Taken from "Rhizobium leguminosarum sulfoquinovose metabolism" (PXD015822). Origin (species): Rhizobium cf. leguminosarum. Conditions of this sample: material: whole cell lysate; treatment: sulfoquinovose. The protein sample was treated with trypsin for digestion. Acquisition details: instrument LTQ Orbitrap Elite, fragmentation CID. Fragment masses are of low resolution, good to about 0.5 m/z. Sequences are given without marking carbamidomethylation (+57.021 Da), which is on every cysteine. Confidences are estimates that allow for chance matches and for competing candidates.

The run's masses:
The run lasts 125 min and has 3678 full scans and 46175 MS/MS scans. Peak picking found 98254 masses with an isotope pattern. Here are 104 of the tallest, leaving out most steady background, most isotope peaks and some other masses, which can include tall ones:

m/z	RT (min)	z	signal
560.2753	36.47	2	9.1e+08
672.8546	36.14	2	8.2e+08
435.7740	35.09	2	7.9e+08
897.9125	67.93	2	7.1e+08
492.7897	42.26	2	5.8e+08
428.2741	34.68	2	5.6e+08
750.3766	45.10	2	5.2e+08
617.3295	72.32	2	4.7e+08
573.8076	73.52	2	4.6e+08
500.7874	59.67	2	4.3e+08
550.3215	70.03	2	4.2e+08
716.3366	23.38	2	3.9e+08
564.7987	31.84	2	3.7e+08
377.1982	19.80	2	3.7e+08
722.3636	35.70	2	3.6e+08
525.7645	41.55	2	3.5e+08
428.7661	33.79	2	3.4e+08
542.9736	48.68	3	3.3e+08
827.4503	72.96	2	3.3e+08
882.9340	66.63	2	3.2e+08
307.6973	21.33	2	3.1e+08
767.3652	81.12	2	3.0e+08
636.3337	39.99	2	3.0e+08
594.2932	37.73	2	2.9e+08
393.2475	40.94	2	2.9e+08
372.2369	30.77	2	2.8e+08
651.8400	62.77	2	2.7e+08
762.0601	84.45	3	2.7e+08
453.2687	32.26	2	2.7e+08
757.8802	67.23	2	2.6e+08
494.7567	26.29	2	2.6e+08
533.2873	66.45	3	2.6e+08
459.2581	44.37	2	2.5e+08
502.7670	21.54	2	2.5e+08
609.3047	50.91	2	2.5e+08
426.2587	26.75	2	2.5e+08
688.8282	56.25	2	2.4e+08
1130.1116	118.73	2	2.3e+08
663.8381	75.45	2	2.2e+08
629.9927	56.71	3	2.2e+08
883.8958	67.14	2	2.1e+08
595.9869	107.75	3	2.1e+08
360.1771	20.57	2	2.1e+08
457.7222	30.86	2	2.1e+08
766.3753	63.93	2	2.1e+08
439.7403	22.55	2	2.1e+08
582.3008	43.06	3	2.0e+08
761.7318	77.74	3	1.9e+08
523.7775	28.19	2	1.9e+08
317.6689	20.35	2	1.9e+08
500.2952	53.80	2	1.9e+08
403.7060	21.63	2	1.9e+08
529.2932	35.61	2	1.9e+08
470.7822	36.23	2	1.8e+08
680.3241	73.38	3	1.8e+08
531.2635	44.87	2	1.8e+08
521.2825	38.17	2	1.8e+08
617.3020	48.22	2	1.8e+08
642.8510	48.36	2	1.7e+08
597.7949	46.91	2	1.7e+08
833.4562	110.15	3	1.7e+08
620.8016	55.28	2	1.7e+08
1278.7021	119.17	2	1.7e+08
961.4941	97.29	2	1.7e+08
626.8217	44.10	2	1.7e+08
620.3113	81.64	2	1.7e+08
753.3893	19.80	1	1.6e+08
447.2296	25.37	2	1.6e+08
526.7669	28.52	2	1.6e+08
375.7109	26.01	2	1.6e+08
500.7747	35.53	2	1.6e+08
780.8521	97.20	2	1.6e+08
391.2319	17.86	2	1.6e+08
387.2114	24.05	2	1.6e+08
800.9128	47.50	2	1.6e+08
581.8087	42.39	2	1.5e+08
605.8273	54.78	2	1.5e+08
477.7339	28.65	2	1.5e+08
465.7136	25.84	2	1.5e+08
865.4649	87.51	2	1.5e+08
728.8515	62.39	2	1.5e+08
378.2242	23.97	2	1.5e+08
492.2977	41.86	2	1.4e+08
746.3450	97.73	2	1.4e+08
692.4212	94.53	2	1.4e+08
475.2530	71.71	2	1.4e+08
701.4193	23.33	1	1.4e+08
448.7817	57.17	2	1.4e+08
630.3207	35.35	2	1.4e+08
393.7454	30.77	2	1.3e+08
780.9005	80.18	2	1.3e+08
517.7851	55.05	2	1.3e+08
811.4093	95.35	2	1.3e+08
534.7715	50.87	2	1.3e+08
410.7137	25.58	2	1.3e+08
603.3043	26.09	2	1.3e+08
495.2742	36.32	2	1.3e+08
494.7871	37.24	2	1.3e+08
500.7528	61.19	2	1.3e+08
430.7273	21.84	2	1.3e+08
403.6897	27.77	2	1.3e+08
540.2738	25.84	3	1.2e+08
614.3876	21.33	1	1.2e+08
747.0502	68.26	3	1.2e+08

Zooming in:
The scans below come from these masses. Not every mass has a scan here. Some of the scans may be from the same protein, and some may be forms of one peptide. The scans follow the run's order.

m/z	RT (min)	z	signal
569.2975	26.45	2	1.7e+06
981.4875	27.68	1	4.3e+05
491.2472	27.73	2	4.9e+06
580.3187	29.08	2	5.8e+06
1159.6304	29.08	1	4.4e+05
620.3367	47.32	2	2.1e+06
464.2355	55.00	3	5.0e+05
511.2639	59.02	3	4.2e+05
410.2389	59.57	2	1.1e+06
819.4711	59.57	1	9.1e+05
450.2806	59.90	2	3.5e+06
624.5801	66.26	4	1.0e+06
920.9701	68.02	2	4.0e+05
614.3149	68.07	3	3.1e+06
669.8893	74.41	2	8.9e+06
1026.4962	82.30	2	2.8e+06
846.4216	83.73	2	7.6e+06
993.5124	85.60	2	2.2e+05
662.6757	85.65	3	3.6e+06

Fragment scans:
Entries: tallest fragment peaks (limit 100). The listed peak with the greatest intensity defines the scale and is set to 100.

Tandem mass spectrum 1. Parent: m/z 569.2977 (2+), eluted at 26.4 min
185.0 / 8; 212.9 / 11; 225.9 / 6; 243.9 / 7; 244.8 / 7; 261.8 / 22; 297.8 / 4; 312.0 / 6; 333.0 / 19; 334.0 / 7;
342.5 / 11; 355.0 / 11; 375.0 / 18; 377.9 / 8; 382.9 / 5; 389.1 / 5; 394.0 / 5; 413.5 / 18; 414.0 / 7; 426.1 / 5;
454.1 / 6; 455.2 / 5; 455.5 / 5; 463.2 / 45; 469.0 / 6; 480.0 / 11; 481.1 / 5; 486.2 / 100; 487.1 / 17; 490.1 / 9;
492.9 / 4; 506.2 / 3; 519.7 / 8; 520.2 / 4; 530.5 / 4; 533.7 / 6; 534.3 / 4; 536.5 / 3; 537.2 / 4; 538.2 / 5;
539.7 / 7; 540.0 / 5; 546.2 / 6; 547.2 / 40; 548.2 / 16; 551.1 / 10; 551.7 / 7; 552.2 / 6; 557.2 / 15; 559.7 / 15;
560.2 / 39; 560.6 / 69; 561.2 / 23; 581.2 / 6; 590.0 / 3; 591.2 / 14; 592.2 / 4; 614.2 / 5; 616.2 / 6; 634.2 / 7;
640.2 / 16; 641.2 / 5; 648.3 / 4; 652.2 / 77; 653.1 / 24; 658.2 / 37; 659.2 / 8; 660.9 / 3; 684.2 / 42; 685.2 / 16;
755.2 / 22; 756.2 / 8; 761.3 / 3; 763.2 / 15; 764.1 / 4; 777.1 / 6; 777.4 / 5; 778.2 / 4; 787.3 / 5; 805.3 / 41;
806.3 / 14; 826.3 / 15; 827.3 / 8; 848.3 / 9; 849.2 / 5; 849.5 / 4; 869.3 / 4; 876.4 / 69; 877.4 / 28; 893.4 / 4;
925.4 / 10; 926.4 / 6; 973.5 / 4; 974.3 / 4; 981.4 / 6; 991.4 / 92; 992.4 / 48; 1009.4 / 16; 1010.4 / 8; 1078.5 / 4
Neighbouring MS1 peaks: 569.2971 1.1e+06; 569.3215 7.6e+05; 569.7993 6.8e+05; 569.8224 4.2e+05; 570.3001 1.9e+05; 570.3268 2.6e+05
Best hit: RLTDATFADK
Conf.: very high, 99%
Other contenders: none
Source protein: Acetylornithine aminotransferase (argD, A0A7Y2W9B2, Rhizobium laguerreae)
Interpreted peaks:
* 486.2 = b4+
* 991.4 = b9+
* 652.2 = y6+
* 560.6 = precursor-H2O++
* 876.4 = b8+
* 992.4 = b9+ isotope
* 805.3 = b7+
* 658.2 = b6+
* 877.4 = b8+ isotope
* 653.1 = y6+ isotope
* 333.0 = y3+
* 487.1 = b4+ isotope
* 640.2 = b6-H2O+
* 557.2 = b5+
* 806.3 = b7+ isotope
* 480.0 = y4+
* 659.2 = b6+ isotope
* 634.2 = y6-H2O+
* 981.4 = y9+
* 581.2 = y5+
* 787.3 = b7-H2O+
* 481.1 = y4+ isotope
* 974.3 = b9-NH3+
* 973.5 = b9-H2O+

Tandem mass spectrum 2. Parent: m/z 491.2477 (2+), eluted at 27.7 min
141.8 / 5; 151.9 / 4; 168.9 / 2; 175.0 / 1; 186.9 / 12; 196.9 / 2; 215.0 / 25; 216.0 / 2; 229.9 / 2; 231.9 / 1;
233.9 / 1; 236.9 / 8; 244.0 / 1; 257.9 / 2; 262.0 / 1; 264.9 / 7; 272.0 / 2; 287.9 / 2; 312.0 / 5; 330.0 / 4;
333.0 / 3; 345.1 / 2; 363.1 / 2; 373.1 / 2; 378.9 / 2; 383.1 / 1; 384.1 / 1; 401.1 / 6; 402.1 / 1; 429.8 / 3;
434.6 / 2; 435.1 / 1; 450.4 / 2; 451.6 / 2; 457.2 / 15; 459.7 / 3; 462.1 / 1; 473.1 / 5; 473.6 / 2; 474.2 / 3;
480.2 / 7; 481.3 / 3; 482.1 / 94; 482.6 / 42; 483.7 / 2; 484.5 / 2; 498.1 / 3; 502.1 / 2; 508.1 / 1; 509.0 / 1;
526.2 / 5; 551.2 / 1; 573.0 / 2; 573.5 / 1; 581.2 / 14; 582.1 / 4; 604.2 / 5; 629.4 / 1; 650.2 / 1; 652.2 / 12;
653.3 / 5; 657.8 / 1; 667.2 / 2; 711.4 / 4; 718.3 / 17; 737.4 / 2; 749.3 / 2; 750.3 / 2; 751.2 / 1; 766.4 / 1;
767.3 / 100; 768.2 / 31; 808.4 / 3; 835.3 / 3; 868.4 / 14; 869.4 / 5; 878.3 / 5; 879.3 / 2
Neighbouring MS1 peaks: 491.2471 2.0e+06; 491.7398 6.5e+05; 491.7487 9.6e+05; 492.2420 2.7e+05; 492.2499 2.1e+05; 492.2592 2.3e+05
Against scan 1, this peptide measures about 156.10 Da lighter. Shared peaks include that scan's y3+, y4+, y5+ and y6+. Shifted by that mass: that scan's b4+ to 330.0 (b3+ here), b5+ to 401.1 (b4+ here), b6+ to 502.1 (b5+ here), b9+ to 835.3 (b8+ here).
Best hit: LTDATFADK
Conf.: very high, 99%
Other contenders: none
Source protein: Acetylornithine aminotransferase (argD, A0A7Y2W9B2, Rhizobium laguerreae)
Interpreted peaks:
* 767.3 = y7+
* 482.1 = precursor-H2O++
* 768.2 = y7+ isotope
* 215.0 = b2+
* 581.2 = y5+
* 868.4 = y8+
* 652.2 = y6+
* 186.9 = a2+
* 480.2 = y4+
* 401.1 = b4+
* 312.0 = b3-H2O+
* 869.4 = y8+ isotope
* 653.3 = y6+ isotope
* 330.0 = b3+
* 582.1 = y5+ isotope
* 835.3 = b8+
* 333.0 = y3+
* 481.3 = y4+ isotope
* 434.6 = y8++
* 749.3 = y7-H2O+
* 373.1 = a4+
* 502.1 = b5+
* 402.1 = b4+ isotope

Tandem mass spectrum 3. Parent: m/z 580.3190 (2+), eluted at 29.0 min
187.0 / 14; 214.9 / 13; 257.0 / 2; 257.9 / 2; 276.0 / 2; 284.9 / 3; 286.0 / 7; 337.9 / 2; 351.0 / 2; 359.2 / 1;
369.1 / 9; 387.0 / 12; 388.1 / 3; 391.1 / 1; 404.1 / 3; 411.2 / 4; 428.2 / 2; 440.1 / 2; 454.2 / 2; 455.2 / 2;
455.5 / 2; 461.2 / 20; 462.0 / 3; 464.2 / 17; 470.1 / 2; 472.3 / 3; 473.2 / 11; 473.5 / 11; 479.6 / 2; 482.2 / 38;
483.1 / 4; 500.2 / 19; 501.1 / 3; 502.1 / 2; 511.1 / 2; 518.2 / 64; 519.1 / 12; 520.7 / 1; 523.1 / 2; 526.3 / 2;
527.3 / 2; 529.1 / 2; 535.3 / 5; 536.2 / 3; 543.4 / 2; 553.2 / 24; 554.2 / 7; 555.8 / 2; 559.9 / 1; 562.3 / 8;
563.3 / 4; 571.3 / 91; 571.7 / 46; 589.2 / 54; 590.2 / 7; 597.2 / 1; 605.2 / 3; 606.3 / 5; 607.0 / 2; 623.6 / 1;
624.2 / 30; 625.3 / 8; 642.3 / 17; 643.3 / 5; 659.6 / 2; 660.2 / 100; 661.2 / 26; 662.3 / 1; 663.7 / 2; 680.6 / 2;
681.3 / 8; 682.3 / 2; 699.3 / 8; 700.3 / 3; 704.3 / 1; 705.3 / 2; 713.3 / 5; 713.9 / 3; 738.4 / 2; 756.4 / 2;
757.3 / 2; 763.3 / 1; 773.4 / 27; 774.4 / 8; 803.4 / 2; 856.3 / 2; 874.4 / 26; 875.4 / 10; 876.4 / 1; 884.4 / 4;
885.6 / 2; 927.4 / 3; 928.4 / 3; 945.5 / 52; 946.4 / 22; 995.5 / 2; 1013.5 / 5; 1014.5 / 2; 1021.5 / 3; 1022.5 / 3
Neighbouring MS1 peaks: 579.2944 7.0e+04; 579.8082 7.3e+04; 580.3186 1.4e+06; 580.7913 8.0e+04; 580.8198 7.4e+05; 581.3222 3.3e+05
Best hit: TLATIAAGGQEK
Conf.: very high, 99%
Other contenders: none
Source protein: Acetylornithine aminotransferase (argD, A0A7Y2W9B2, Rhizobium laguerreae)
Interpreted peaks:
* 660.2 = y7+
* 518.2 = y5+
* 589.2 = y6+
* 945.5 = y10+
* 571.7 = precursor-H2O++
* 482.2 = b5-H2O+
* 624.2 = b7-H2O+
* 773.4 = y8+
* 661.2 = y7+ isotope
* 874.4 = y9+
* 553.2 = b6-H2O+
* 946.4 = y10+ isotope
* 461.2 = y4+
* 500.2 = b5+
* 464.2 = y10-H2O++
* 642.3 = b7+
* 187.0 = a2+
* 214.9 = b2+
* 519.1 = y5+ isotope
* 473.2 = y10++
* 875.4 = y9+ isotope
* 369.1 = b4-H2O+
* 681.3 = b8-H2O+
* 774.4 = y8+ isotope
* 699.3 = b8+
* 625.3 = b7-H2O+ isotope
* 590.2 = y6+ isotope
* 286.0 = b3+
* 554.2 = b6-H2O+ isotope
* 1013.5 = b11+
* 884.4 = b10+
* 483.1 = b5-H2O+ isotope
* 472.3 = a5+
* 927.4 = y10-H2O+
* 462.0 = y4+ isotope
* 404.1 = y3+
* 700.3 = b8+ isotope
* 1014.5 = b11+ isotope
* 756.4 = b9+
* 682.3 = b8-H2O+ isotope

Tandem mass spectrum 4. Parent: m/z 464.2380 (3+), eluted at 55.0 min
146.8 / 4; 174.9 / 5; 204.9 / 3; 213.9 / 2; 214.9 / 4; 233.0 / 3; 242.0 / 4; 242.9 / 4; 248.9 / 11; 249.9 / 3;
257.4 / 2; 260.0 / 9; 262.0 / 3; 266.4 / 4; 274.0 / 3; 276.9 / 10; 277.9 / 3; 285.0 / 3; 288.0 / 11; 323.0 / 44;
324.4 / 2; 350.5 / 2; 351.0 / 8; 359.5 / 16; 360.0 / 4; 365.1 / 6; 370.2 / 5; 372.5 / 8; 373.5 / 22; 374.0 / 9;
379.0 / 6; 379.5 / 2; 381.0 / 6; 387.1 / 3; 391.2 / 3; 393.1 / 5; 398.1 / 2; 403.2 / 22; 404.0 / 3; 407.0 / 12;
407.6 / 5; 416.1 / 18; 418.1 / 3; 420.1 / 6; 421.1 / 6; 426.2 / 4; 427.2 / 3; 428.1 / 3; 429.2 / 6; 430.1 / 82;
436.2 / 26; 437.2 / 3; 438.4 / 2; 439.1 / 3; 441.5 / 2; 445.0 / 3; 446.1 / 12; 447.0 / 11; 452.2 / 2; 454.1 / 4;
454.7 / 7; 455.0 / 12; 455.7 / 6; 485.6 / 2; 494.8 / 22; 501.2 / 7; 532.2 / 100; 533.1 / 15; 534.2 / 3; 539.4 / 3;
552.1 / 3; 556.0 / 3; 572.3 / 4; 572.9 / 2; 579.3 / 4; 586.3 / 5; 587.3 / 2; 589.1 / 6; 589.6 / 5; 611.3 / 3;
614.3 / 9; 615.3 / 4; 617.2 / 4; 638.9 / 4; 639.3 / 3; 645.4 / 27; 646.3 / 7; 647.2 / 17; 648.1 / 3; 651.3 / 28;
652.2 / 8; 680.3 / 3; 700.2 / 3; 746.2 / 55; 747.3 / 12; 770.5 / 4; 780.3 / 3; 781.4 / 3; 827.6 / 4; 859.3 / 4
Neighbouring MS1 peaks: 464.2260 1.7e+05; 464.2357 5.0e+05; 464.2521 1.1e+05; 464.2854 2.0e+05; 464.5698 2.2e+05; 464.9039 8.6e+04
Best hit: DRYPDVIEDIR
Conf.: very high, 98%
Other contenders: none
Source protein: Acetylornithine aminotransferase (argD, A0A7Y2W9B2, Rhizobium laguerreae)
Interpreted peaks:
* 532.2 = y4+ or b4+
* 430.1 = y7++ or b7++
* 746.2 = b6+
* 323.0 = y5++
* 645.4 = y5+
* 494.8 = b8++
* 373.5 = b6++
* 403.2 = y3+
* 647.2 = b5+
* 747.3 = b6+ isotope
* 288.0 = y2+
* 372.5 = y6++
* 646.3 = y5+ isotope
* 404.0 = y3+ isotope
* 648.1 = b5+ isotope

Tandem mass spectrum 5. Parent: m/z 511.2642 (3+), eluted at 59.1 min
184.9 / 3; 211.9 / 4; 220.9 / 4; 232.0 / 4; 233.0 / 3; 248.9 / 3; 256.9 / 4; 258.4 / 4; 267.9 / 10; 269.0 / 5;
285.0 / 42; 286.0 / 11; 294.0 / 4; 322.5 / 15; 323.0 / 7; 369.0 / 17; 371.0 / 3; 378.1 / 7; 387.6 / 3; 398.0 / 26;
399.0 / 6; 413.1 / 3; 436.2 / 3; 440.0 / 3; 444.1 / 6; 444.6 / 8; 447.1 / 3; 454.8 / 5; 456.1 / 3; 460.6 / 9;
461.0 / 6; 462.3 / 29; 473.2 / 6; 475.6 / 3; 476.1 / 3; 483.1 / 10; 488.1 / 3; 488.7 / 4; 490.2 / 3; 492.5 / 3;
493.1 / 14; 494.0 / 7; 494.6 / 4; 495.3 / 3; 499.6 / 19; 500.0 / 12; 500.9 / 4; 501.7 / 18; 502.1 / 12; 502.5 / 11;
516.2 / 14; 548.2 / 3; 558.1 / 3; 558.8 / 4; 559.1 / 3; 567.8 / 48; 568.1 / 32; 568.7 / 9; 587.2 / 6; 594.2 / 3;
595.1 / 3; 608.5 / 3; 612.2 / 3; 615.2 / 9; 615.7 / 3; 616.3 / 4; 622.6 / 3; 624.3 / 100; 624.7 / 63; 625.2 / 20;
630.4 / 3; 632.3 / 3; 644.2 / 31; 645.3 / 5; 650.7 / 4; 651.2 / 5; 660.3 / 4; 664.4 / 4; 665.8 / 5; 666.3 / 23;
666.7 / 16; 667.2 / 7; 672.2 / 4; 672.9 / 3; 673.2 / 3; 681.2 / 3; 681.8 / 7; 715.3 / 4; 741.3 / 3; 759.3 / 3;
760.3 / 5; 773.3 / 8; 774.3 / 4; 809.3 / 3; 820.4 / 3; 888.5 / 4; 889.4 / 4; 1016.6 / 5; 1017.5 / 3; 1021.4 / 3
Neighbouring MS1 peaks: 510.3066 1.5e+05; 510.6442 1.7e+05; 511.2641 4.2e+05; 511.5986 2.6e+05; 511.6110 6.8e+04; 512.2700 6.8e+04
Best hit: FHIITFEGAFHGR
Conf.: very high, 99%
Other contenders: none
Source protein: Acetylornithine aminotransferase (argD, A0A7Y2W9B2, Rhizobium laguerreae)
Interpreted peaks:
* 624.3 = y11++
* 567.8 = y10++
* 285.0 = b2+
* 644.2 = y6+
* 462.3 = y12+++
* 398.0 = b3+
* 499.6 = b9-H2O++
* 369.0 = y3+
* 322.5 = y6++
* 516.2 = y4+
* 493.1 = b4-H2O+
* 502.1 = y9-H2O++
* 483.1 = a4+
* 615.2 = y11-H2O++
* 460.6 = y8++
* 773.3 = y7+
* 399.0 = b3+ isotope
* 587.2 = y5+
* 645.3 = y6+ isotope
* 232.0 = y2+
* 774.3 = y7+ isotope
* 759.3 = b6+
* 612.2 = b5+
* 594.2 = b5-H2O+
* 1021.4 = y9+

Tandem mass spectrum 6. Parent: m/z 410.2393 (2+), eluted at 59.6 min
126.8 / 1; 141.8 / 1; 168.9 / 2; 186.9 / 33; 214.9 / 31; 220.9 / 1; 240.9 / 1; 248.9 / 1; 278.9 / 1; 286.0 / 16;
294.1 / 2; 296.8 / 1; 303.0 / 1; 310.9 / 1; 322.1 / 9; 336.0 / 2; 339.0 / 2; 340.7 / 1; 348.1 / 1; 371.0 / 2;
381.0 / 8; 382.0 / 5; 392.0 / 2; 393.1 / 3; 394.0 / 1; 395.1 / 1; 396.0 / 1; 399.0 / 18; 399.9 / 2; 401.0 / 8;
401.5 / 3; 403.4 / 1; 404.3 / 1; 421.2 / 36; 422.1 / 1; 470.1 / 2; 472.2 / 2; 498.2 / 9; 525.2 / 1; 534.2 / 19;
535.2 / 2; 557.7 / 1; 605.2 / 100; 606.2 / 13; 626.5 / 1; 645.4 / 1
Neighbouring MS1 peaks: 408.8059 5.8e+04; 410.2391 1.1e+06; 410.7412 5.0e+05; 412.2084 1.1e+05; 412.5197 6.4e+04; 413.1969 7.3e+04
Best hit: DVALVFR
Conf.: very high, 99%
Other contenders: none
Source protein: Acetylornithine aminotransferase (argD, A0A7Y2W9B2, Rhizobium laguerreae)
Interpreted peaks:
* 605.2 = y5+
* 421.2 = y3+
* 186.9 = a2+
* 214.9 = b2+
* 534.2 = y4+
* 399.0 = b4+
* 286.0 = b3+
* 606.2 = y5+ isotope
* 322.1 = y2+
* 498.2 = b5+
* 381.0 = b4-H2O+
* 401.0 = precursor-H2O++
* 371.0 = a4+
* 535.2 = y4+ isotope
* 399.9 = b4+ isotope
* 422.1 = y3+ isotope

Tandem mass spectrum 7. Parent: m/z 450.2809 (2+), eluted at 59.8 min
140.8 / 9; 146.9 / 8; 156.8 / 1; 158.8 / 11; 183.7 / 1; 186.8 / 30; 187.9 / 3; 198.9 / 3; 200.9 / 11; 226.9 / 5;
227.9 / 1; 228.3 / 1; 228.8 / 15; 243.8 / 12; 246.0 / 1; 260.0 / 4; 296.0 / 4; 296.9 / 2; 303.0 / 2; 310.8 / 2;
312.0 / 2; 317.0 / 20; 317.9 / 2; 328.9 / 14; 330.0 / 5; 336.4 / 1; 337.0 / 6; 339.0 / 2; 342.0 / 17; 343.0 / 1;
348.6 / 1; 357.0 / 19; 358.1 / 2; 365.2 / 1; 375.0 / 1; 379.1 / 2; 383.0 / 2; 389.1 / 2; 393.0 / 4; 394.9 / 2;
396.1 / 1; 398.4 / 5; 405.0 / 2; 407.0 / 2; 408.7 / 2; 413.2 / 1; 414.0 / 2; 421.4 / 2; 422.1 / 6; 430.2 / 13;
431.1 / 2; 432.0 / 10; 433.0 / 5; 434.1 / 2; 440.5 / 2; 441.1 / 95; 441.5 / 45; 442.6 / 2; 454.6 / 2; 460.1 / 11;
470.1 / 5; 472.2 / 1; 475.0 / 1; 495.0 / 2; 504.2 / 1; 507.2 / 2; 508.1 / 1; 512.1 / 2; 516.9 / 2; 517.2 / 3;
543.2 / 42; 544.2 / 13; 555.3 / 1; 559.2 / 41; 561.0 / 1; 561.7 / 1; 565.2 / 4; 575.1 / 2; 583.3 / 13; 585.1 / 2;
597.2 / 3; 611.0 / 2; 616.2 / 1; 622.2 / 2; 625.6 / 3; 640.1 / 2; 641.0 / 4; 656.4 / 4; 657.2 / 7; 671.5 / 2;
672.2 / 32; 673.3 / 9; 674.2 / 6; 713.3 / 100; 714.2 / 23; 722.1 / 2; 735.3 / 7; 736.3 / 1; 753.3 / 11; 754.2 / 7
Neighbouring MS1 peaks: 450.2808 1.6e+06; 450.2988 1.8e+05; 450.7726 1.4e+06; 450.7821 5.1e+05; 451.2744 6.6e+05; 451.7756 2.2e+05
Best hit: GEGLLLGIK
Conf.: very high, 99%
Other contenders: none
Source protein: Acetylornithine aminotransferase (argD, A0A7Y2W9B2, Rhizobium laguerreae)
Interpreted peaks:
* 713.3 = y7+
* 441.1 = precursor-H2O++
* 543.2 = y5+
* 186.8 = b2+
* 714.2 = y7+ isotope
* 317.0 = y3+
* 357.0 = b4+
* 544.2 = y5+ isotope
* 430.2 = y4+
* 583.3 = b6+
* 243.8 = b3+
* 158.8 = a2+
* 753.3 = b8+
* 146.9 = y1+
* 735.3 = b8-H2O+
* 470.1 = b5+
* 656.4 = y6+
* 565.2 = b6-H2O+
* 260.0 = y2+
* 339.0 = b4-H2O+
* 640.1 = b7+
* 431.1 = y4+ isotope
* 358.1 = b4+ isotope
* 736.3 = b8-H2O+ isotope

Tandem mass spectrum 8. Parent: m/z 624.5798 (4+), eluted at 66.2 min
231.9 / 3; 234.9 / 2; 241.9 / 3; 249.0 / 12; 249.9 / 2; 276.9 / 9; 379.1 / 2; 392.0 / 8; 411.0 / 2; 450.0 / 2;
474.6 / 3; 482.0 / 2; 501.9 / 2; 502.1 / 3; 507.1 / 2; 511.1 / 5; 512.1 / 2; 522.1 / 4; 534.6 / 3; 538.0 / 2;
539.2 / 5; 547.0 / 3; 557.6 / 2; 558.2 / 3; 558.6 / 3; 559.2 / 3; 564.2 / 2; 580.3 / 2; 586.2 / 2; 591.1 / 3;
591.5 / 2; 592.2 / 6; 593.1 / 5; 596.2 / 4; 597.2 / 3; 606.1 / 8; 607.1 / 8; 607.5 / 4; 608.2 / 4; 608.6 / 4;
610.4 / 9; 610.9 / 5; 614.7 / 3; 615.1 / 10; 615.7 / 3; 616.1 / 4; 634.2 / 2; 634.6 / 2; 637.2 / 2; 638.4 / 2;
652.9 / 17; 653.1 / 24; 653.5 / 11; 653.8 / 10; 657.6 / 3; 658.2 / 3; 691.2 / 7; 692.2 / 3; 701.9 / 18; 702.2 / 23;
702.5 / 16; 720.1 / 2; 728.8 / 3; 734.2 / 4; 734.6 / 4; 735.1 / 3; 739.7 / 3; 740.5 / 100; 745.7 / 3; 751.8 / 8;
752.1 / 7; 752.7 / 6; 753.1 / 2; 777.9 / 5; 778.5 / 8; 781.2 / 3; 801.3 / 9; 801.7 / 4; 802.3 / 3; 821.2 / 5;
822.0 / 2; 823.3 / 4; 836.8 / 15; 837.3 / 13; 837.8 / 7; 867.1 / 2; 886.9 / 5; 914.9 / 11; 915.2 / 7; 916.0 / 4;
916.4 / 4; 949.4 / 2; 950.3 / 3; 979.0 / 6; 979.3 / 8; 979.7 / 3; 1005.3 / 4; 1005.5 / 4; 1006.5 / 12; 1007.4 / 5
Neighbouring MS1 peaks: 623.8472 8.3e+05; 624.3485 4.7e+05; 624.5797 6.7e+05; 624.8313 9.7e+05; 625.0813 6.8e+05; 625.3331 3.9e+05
Best hit: YLDFGAGVAVTSVGHSNPHVVGALK
Conf.: very high, 98%
Other contenders: none
Source protein: Acetylornithine aminotransferase (argD, A0A7Y2W9B2, Rhizobium laguerreae)
Interpreted peaks:
* 740.5 = y23+++
* 653.1 = y21+++
* 702.2 = y22+++
* 836.8 = y17++
* 914.9 = y19++
* 276.9 = b2+
* 610.4 = y19+++
* 801.3 = y16++
* 751.8 = y15++
* 392.0 = b3+
* 539.2 = b4+
* 596.2 = b5+
* 823.3 = b8+

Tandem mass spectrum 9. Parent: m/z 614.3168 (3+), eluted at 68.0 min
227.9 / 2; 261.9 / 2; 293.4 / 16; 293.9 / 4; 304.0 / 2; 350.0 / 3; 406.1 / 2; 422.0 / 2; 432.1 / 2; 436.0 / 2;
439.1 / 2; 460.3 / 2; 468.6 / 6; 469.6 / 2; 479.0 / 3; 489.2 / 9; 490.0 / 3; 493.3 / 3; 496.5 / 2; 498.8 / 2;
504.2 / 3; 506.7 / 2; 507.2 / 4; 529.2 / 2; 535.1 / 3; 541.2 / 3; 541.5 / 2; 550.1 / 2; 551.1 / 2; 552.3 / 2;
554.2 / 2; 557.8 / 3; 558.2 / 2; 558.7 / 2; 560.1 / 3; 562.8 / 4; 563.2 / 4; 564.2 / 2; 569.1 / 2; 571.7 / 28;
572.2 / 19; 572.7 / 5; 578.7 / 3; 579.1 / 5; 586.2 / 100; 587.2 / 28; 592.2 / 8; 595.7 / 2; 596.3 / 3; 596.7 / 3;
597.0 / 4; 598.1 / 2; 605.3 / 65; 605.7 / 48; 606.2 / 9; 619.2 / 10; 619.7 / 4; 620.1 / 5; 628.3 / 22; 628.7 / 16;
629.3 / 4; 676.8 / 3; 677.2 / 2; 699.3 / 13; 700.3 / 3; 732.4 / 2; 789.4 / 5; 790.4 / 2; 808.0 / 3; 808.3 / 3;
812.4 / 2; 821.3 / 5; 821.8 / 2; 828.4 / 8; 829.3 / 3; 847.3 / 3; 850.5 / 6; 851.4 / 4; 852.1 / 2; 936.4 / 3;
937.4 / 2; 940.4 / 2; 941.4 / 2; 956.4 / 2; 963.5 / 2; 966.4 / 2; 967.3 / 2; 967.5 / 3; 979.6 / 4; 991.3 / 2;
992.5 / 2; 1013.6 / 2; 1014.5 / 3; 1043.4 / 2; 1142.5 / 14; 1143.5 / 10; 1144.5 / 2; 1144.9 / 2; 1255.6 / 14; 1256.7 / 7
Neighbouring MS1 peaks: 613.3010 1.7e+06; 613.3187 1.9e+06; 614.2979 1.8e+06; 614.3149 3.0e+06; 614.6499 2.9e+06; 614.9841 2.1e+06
Best hit: VWHLSNIYEIPGQER
Conf.: very high, 99%
Other contenders: none
Source protein: Acetylornithine aminotransferase (argD, A0A7Y2W9B2, Rhizobium laguerreae)
Interpreted peaks:
* 586.2 = y5+
* 605.3 = b5-H2O+
* 587.2 = y5+ isotope
* 571.7 = b9++
* 628.3 = b10++
* 1255.6 = b10+
* 1142.5 = b9+
* 699.3 = y6+
* 1143.5 = b9+ isotope
* 619.2 = b10-H2O++
* 489.2 = y4+
* 828.4 = y7+
* 1256.7 = b10+ isotope
* 850.5 = b7+
* 507.2 = b8++
* 700.3 = y6+ isotope
* 490.0 = y4+ isotope
* 676.8 = b11++
* 829.3 = y7+ isotope
* 304.0 = y2+
* 1013.6 = b8+
* 432.1 = y3+

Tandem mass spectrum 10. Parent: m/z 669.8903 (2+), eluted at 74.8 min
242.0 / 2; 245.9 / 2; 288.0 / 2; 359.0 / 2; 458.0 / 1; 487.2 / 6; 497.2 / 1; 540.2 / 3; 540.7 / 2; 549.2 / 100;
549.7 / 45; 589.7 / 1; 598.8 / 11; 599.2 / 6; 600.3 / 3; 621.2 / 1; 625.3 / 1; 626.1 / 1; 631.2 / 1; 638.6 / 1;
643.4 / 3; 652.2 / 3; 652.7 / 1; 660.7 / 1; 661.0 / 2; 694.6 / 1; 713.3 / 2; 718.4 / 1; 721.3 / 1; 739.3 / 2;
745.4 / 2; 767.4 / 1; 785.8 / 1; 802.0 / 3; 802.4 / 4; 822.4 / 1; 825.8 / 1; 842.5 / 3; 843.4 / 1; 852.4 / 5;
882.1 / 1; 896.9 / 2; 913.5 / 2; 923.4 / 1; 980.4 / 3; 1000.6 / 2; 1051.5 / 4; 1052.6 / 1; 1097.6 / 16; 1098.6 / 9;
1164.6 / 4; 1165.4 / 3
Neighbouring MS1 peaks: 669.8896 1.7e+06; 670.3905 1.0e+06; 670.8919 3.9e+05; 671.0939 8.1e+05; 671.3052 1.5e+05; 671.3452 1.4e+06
Best hit: AAVPSAELLQAIR
Conf.: very high, 99%
Other contenders: none
Source protein: Acetylornithine aminotransferase (argD, A0A7Y2W9B2, Rhizobium laguerreae)
Interpreted peaks:
* 549.2 = y10++
* 1097.6 = y10+
* 598.8 = y11++
* 1098.6 = y10+ isotope
* 487.2 = y4+
* 852.4 = b9+
* 1164.6 = b12+
* 1051.5 = b11+
* 980.4 = b10+
* 842.5 = y7+
* 540.2 = y10-H2O++
* 600.3 = y5+
* 359.0 = y3+
* 288.0 = y2+
* 739.3 = b8+
* 1052.6 = b11+ isotope
* 843.4 = y7+ isotope

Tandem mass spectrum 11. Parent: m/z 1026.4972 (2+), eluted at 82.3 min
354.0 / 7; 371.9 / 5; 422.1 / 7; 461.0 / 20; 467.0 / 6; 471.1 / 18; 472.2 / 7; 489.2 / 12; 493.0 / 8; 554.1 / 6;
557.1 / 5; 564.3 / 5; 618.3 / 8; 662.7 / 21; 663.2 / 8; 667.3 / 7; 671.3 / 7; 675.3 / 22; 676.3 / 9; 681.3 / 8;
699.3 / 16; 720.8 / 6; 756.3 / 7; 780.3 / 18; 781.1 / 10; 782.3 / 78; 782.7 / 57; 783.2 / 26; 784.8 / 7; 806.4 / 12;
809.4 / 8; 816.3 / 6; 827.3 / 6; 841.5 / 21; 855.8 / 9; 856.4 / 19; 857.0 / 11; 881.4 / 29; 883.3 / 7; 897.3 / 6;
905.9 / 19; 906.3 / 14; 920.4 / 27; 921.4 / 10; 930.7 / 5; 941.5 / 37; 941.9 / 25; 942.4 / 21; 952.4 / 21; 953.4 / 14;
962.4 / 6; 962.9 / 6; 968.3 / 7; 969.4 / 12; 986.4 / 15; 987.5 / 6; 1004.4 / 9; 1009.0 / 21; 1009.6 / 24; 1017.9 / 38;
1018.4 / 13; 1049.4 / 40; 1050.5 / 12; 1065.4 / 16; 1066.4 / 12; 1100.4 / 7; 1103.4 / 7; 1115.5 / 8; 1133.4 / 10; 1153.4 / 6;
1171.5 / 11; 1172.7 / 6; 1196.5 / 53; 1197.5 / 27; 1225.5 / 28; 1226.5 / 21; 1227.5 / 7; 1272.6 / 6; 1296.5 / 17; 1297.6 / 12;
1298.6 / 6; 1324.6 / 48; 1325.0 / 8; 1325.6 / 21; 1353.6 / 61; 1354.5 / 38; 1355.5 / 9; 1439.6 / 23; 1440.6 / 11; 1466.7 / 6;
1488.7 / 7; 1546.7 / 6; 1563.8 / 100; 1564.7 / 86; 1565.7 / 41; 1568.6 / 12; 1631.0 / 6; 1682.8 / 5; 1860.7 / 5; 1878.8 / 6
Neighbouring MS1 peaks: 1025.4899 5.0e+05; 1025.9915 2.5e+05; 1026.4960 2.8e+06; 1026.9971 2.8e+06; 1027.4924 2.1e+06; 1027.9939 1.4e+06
Best hit: GIGGGFPLGACLATSEAASGMK
Conf.: very high, 99%
Other contenders: none
Source protein: Acetylornithine aminotransferase (argD, A0A7Y2W9B2, Rhizobium laguerreae)
Interpreted peaks:
* 1563.8 = y16+
* 1564.7 = y16+ isotope
* 782.3 = y16++
* 1353.6 = y14+
* 1354.5 = y14+ isotope
* 1017.9 = precursor-H2O++
* 941.5 = y20++
* 881.4 = y9+
* 1225.5 = y12+
* 675.3 = y7-H2O+
* 1226.5 = y12+ isotope
* 952.4 = y10+
* 471.1 = b6-H2O+
* 780.3 = y8+
* 1296.5 = y13+
* 1065.4 = y11+
* 699.3 = b8+
* 953.4 = y10+ isotope
* 489.2 = b6+
* 1297.6 = y13+ isotope
* 969.4 = b11-H2O+
* 1066.4 = y11+ isotope
* 1171.5 = b13+
* 781.1 = y8+ isotope
* 676.3 = y7-H2O+ isotope
* 855.8 = y17++
* 493.0 = y5+
* 681.3 = b8-H2O+
* 809.4 = b10-H2O+
* 756.3 = b9+
* 472.2 = b6-H2O+ isotope
* 422.1 = y4+
* 1488.7 = b16+
* 671.3 = a8+
* 1100.4 = b12+
* 1272.6 = b14+
* 827.3 = b10+
* 1631.0 = b18+
* 1172.7 = b13+ isotope
* 1546.7 = y16-NH3+
* 1153.4 = b13-H2O+
* 1466.7 = y15+
* 564.3 = y6+

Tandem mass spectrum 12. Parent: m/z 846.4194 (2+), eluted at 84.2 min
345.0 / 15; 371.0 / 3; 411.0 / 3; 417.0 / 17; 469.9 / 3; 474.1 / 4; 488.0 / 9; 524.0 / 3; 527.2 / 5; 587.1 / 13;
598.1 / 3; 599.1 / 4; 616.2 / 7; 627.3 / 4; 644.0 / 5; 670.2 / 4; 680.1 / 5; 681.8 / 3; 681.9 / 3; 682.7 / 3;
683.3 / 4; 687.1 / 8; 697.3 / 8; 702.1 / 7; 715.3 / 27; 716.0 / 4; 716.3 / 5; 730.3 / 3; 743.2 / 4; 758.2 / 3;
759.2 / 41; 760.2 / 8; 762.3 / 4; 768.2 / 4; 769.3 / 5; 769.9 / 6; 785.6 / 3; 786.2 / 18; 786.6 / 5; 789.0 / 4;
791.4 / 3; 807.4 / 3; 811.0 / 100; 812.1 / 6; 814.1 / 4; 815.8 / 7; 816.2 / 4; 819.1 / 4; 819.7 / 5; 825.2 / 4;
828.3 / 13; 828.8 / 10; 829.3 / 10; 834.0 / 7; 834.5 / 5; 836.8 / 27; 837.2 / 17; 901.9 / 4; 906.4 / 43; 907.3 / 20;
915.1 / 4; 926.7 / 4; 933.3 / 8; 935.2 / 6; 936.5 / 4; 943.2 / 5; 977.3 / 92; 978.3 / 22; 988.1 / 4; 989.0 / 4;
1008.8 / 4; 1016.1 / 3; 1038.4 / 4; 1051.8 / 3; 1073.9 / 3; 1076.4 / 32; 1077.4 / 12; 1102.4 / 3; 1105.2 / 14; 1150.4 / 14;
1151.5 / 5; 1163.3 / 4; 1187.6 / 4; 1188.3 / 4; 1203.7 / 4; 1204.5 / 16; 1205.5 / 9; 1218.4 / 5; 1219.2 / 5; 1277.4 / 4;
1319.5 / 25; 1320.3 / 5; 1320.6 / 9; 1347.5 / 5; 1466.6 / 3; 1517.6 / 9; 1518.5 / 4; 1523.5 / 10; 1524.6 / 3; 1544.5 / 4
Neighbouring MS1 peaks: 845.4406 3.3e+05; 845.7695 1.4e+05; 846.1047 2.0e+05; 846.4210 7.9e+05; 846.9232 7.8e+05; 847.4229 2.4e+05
Best hit: APGFDQVAFGDIEAVR
Conf.: very high, 99%
Other contenders: none
Source protein: Acetylornithine aminotransferase (argD, A0A7Y2W9B2, Rhizobium laguerreae)
Interpreted peaks:
* 811.0 = y15++
* 977.3 = y9+
* 906.4 = y8+
* 759.2 = y7+
* 1076.4 = y10+
* 715.3 = b7+
* 1319.5 = y12+
* 978.3 = y9+ isotope
* 907.3 = y8+ isotope
* 786.2 = b8+
* 837.2 = precursor-H2O++
* 1204.5 = y11+
* 345.0 = y3+
* 1105.2 = b11+
* 587.1 = y5+
* 1077.4 = y10+ isotope
* 1523.5 = y14+
* 488.0 = b5+
* 1205.5 = y11+ isotope
* 1517.6 = b15+
* 687.1 = a7+
* 933.3 = b9+
* 760.2 = y7+ isotope
* 702.1 = y6+
* 616.2 = b6+
* 1347.5 = b13+
* 1218.4 = b12+
* 1518.5 = b15+ isotope
* 768.2 = b8-H2O+
* 474.1 = y4+
* 599.1 = b6-NH3+
* 598.1 = b6-H2O+
* 1524.6 = y14+ isotope
* 758.2 = a8+
* 1466.6 = y13+

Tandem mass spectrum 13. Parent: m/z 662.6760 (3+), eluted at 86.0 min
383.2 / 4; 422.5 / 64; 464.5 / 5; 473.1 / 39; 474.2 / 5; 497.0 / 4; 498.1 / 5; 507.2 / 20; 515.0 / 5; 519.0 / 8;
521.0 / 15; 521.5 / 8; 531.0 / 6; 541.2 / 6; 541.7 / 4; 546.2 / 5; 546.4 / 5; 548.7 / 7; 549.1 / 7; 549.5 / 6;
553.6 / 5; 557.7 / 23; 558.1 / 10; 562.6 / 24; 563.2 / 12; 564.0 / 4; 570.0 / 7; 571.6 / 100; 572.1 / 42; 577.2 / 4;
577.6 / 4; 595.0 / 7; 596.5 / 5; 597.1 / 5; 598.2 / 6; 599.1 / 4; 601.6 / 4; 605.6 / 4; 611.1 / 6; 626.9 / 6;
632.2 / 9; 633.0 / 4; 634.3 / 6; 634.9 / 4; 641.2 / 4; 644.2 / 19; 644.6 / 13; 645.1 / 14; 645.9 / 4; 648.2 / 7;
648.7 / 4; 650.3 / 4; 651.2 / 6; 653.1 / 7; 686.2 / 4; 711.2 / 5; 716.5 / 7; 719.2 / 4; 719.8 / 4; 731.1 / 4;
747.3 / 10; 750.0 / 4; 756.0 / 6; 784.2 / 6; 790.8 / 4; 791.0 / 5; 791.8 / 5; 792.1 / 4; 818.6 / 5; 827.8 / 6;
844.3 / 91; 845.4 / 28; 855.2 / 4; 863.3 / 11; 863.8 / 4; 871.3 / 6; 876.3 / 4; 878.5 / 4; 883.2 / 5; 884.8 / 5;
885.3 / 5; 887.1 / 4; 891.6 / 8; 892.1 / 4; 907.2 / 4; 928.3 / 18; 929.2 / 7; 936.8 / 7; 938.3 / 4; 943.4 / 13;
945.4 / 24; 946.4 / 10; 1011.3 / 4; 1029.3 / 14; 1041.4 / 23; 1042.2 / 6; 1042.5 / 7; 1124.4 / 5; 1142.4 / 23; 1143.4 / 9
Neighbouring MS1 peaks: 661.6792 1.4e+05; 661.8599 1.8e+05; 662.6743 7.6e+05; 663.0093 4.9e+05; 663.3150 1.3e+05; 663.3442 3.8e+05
Best hit: LFAHEWSGITPDIMAVAK
Conf.: very high, 99%
Other contenders: none
Source protein: Acetylornithine aminotransferase (argD, A0A7Y2W9B2, Rhizobium laguerreae)
Interpreted peaks:
* 571.6 = b10++
* 844.3 = y8+
* 422.5 = y8++
* 473.1 = y9++
* 845.4 = y8+ isotope
* 945.4 = y9+
* 562.6 = b10-H2O++
* 1142.4 = b10+
* 1041.4 = b9+
* 928.3 = b8+
* 863.3 = y16++
* 946.4 = y9+ isotope
* 747.3 = y7+
* 558.1 = y11++
* 632.2 = y6+
* 1143.4 = b10+ isotope
* 519.0 = y5+
* 929.2 = b8+ isotope
* 1042.2 = b9+ isotope
* 871.3 = b7+
* 598.2 = b5+
* 784.2 = b6+
* 827.8 = y15++
* 633.0 = y6+ isotope

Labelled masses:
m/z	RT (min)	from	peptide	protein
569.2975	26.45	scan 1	RLTDATFADK	argD
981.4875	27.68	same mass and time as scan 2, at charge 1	LTDATFADK	argD
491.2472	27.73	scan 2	LTDATFADK	argD
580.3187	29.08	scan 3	TLATIAAGGQEK	argD
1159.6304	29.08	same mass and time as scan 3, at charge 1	TLATIAAGGQEK	argD
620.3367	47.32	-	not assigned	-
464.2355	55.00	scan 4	DRYPDVIEDIR	argD
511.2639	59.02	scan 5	FHIITFEGAFHGR	argD
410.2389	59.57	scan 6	DVALVFR	argD
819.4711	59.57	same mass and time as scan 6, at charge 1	DVALVFR	argD
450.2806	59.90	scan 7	GEGLLLGIK	argD
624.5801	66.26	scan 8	YLDFGAGVAVTSVGHSNPHVVGALK	argD
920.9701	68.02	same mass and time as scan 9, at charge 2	VWHLSNIYEIPGQER	argD
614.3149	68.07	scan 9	VWHLSNIYEIPGQER	argD
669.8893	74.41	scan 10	AAVPSAELLQAIR	argD
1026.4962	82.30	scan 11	GIGGGFPLGACLATSEAASGMK	argD
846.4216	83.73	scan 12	APGFDQVAFGDIEAVR	argD
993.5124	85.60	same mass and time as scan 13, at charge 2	LFAHEWSGITPDIMAVAK	argD
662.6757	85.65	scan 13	LFAHEWSGITPDIMAVAK	argD

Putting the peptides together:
- Scans 1, 2, 3, 4, 5, 6, 7, 8, 9, 10, 11, 12 and 13: 13 peptides of Acetylornithine aminotransferase (argD, A0A7Y2W9B2, Rhizobium laguerreae). These scans cover residues 34-58, 64-78, 82-91, 122-146, 155-170, 228-267, 303-309 and 317-349 of its 399 residues.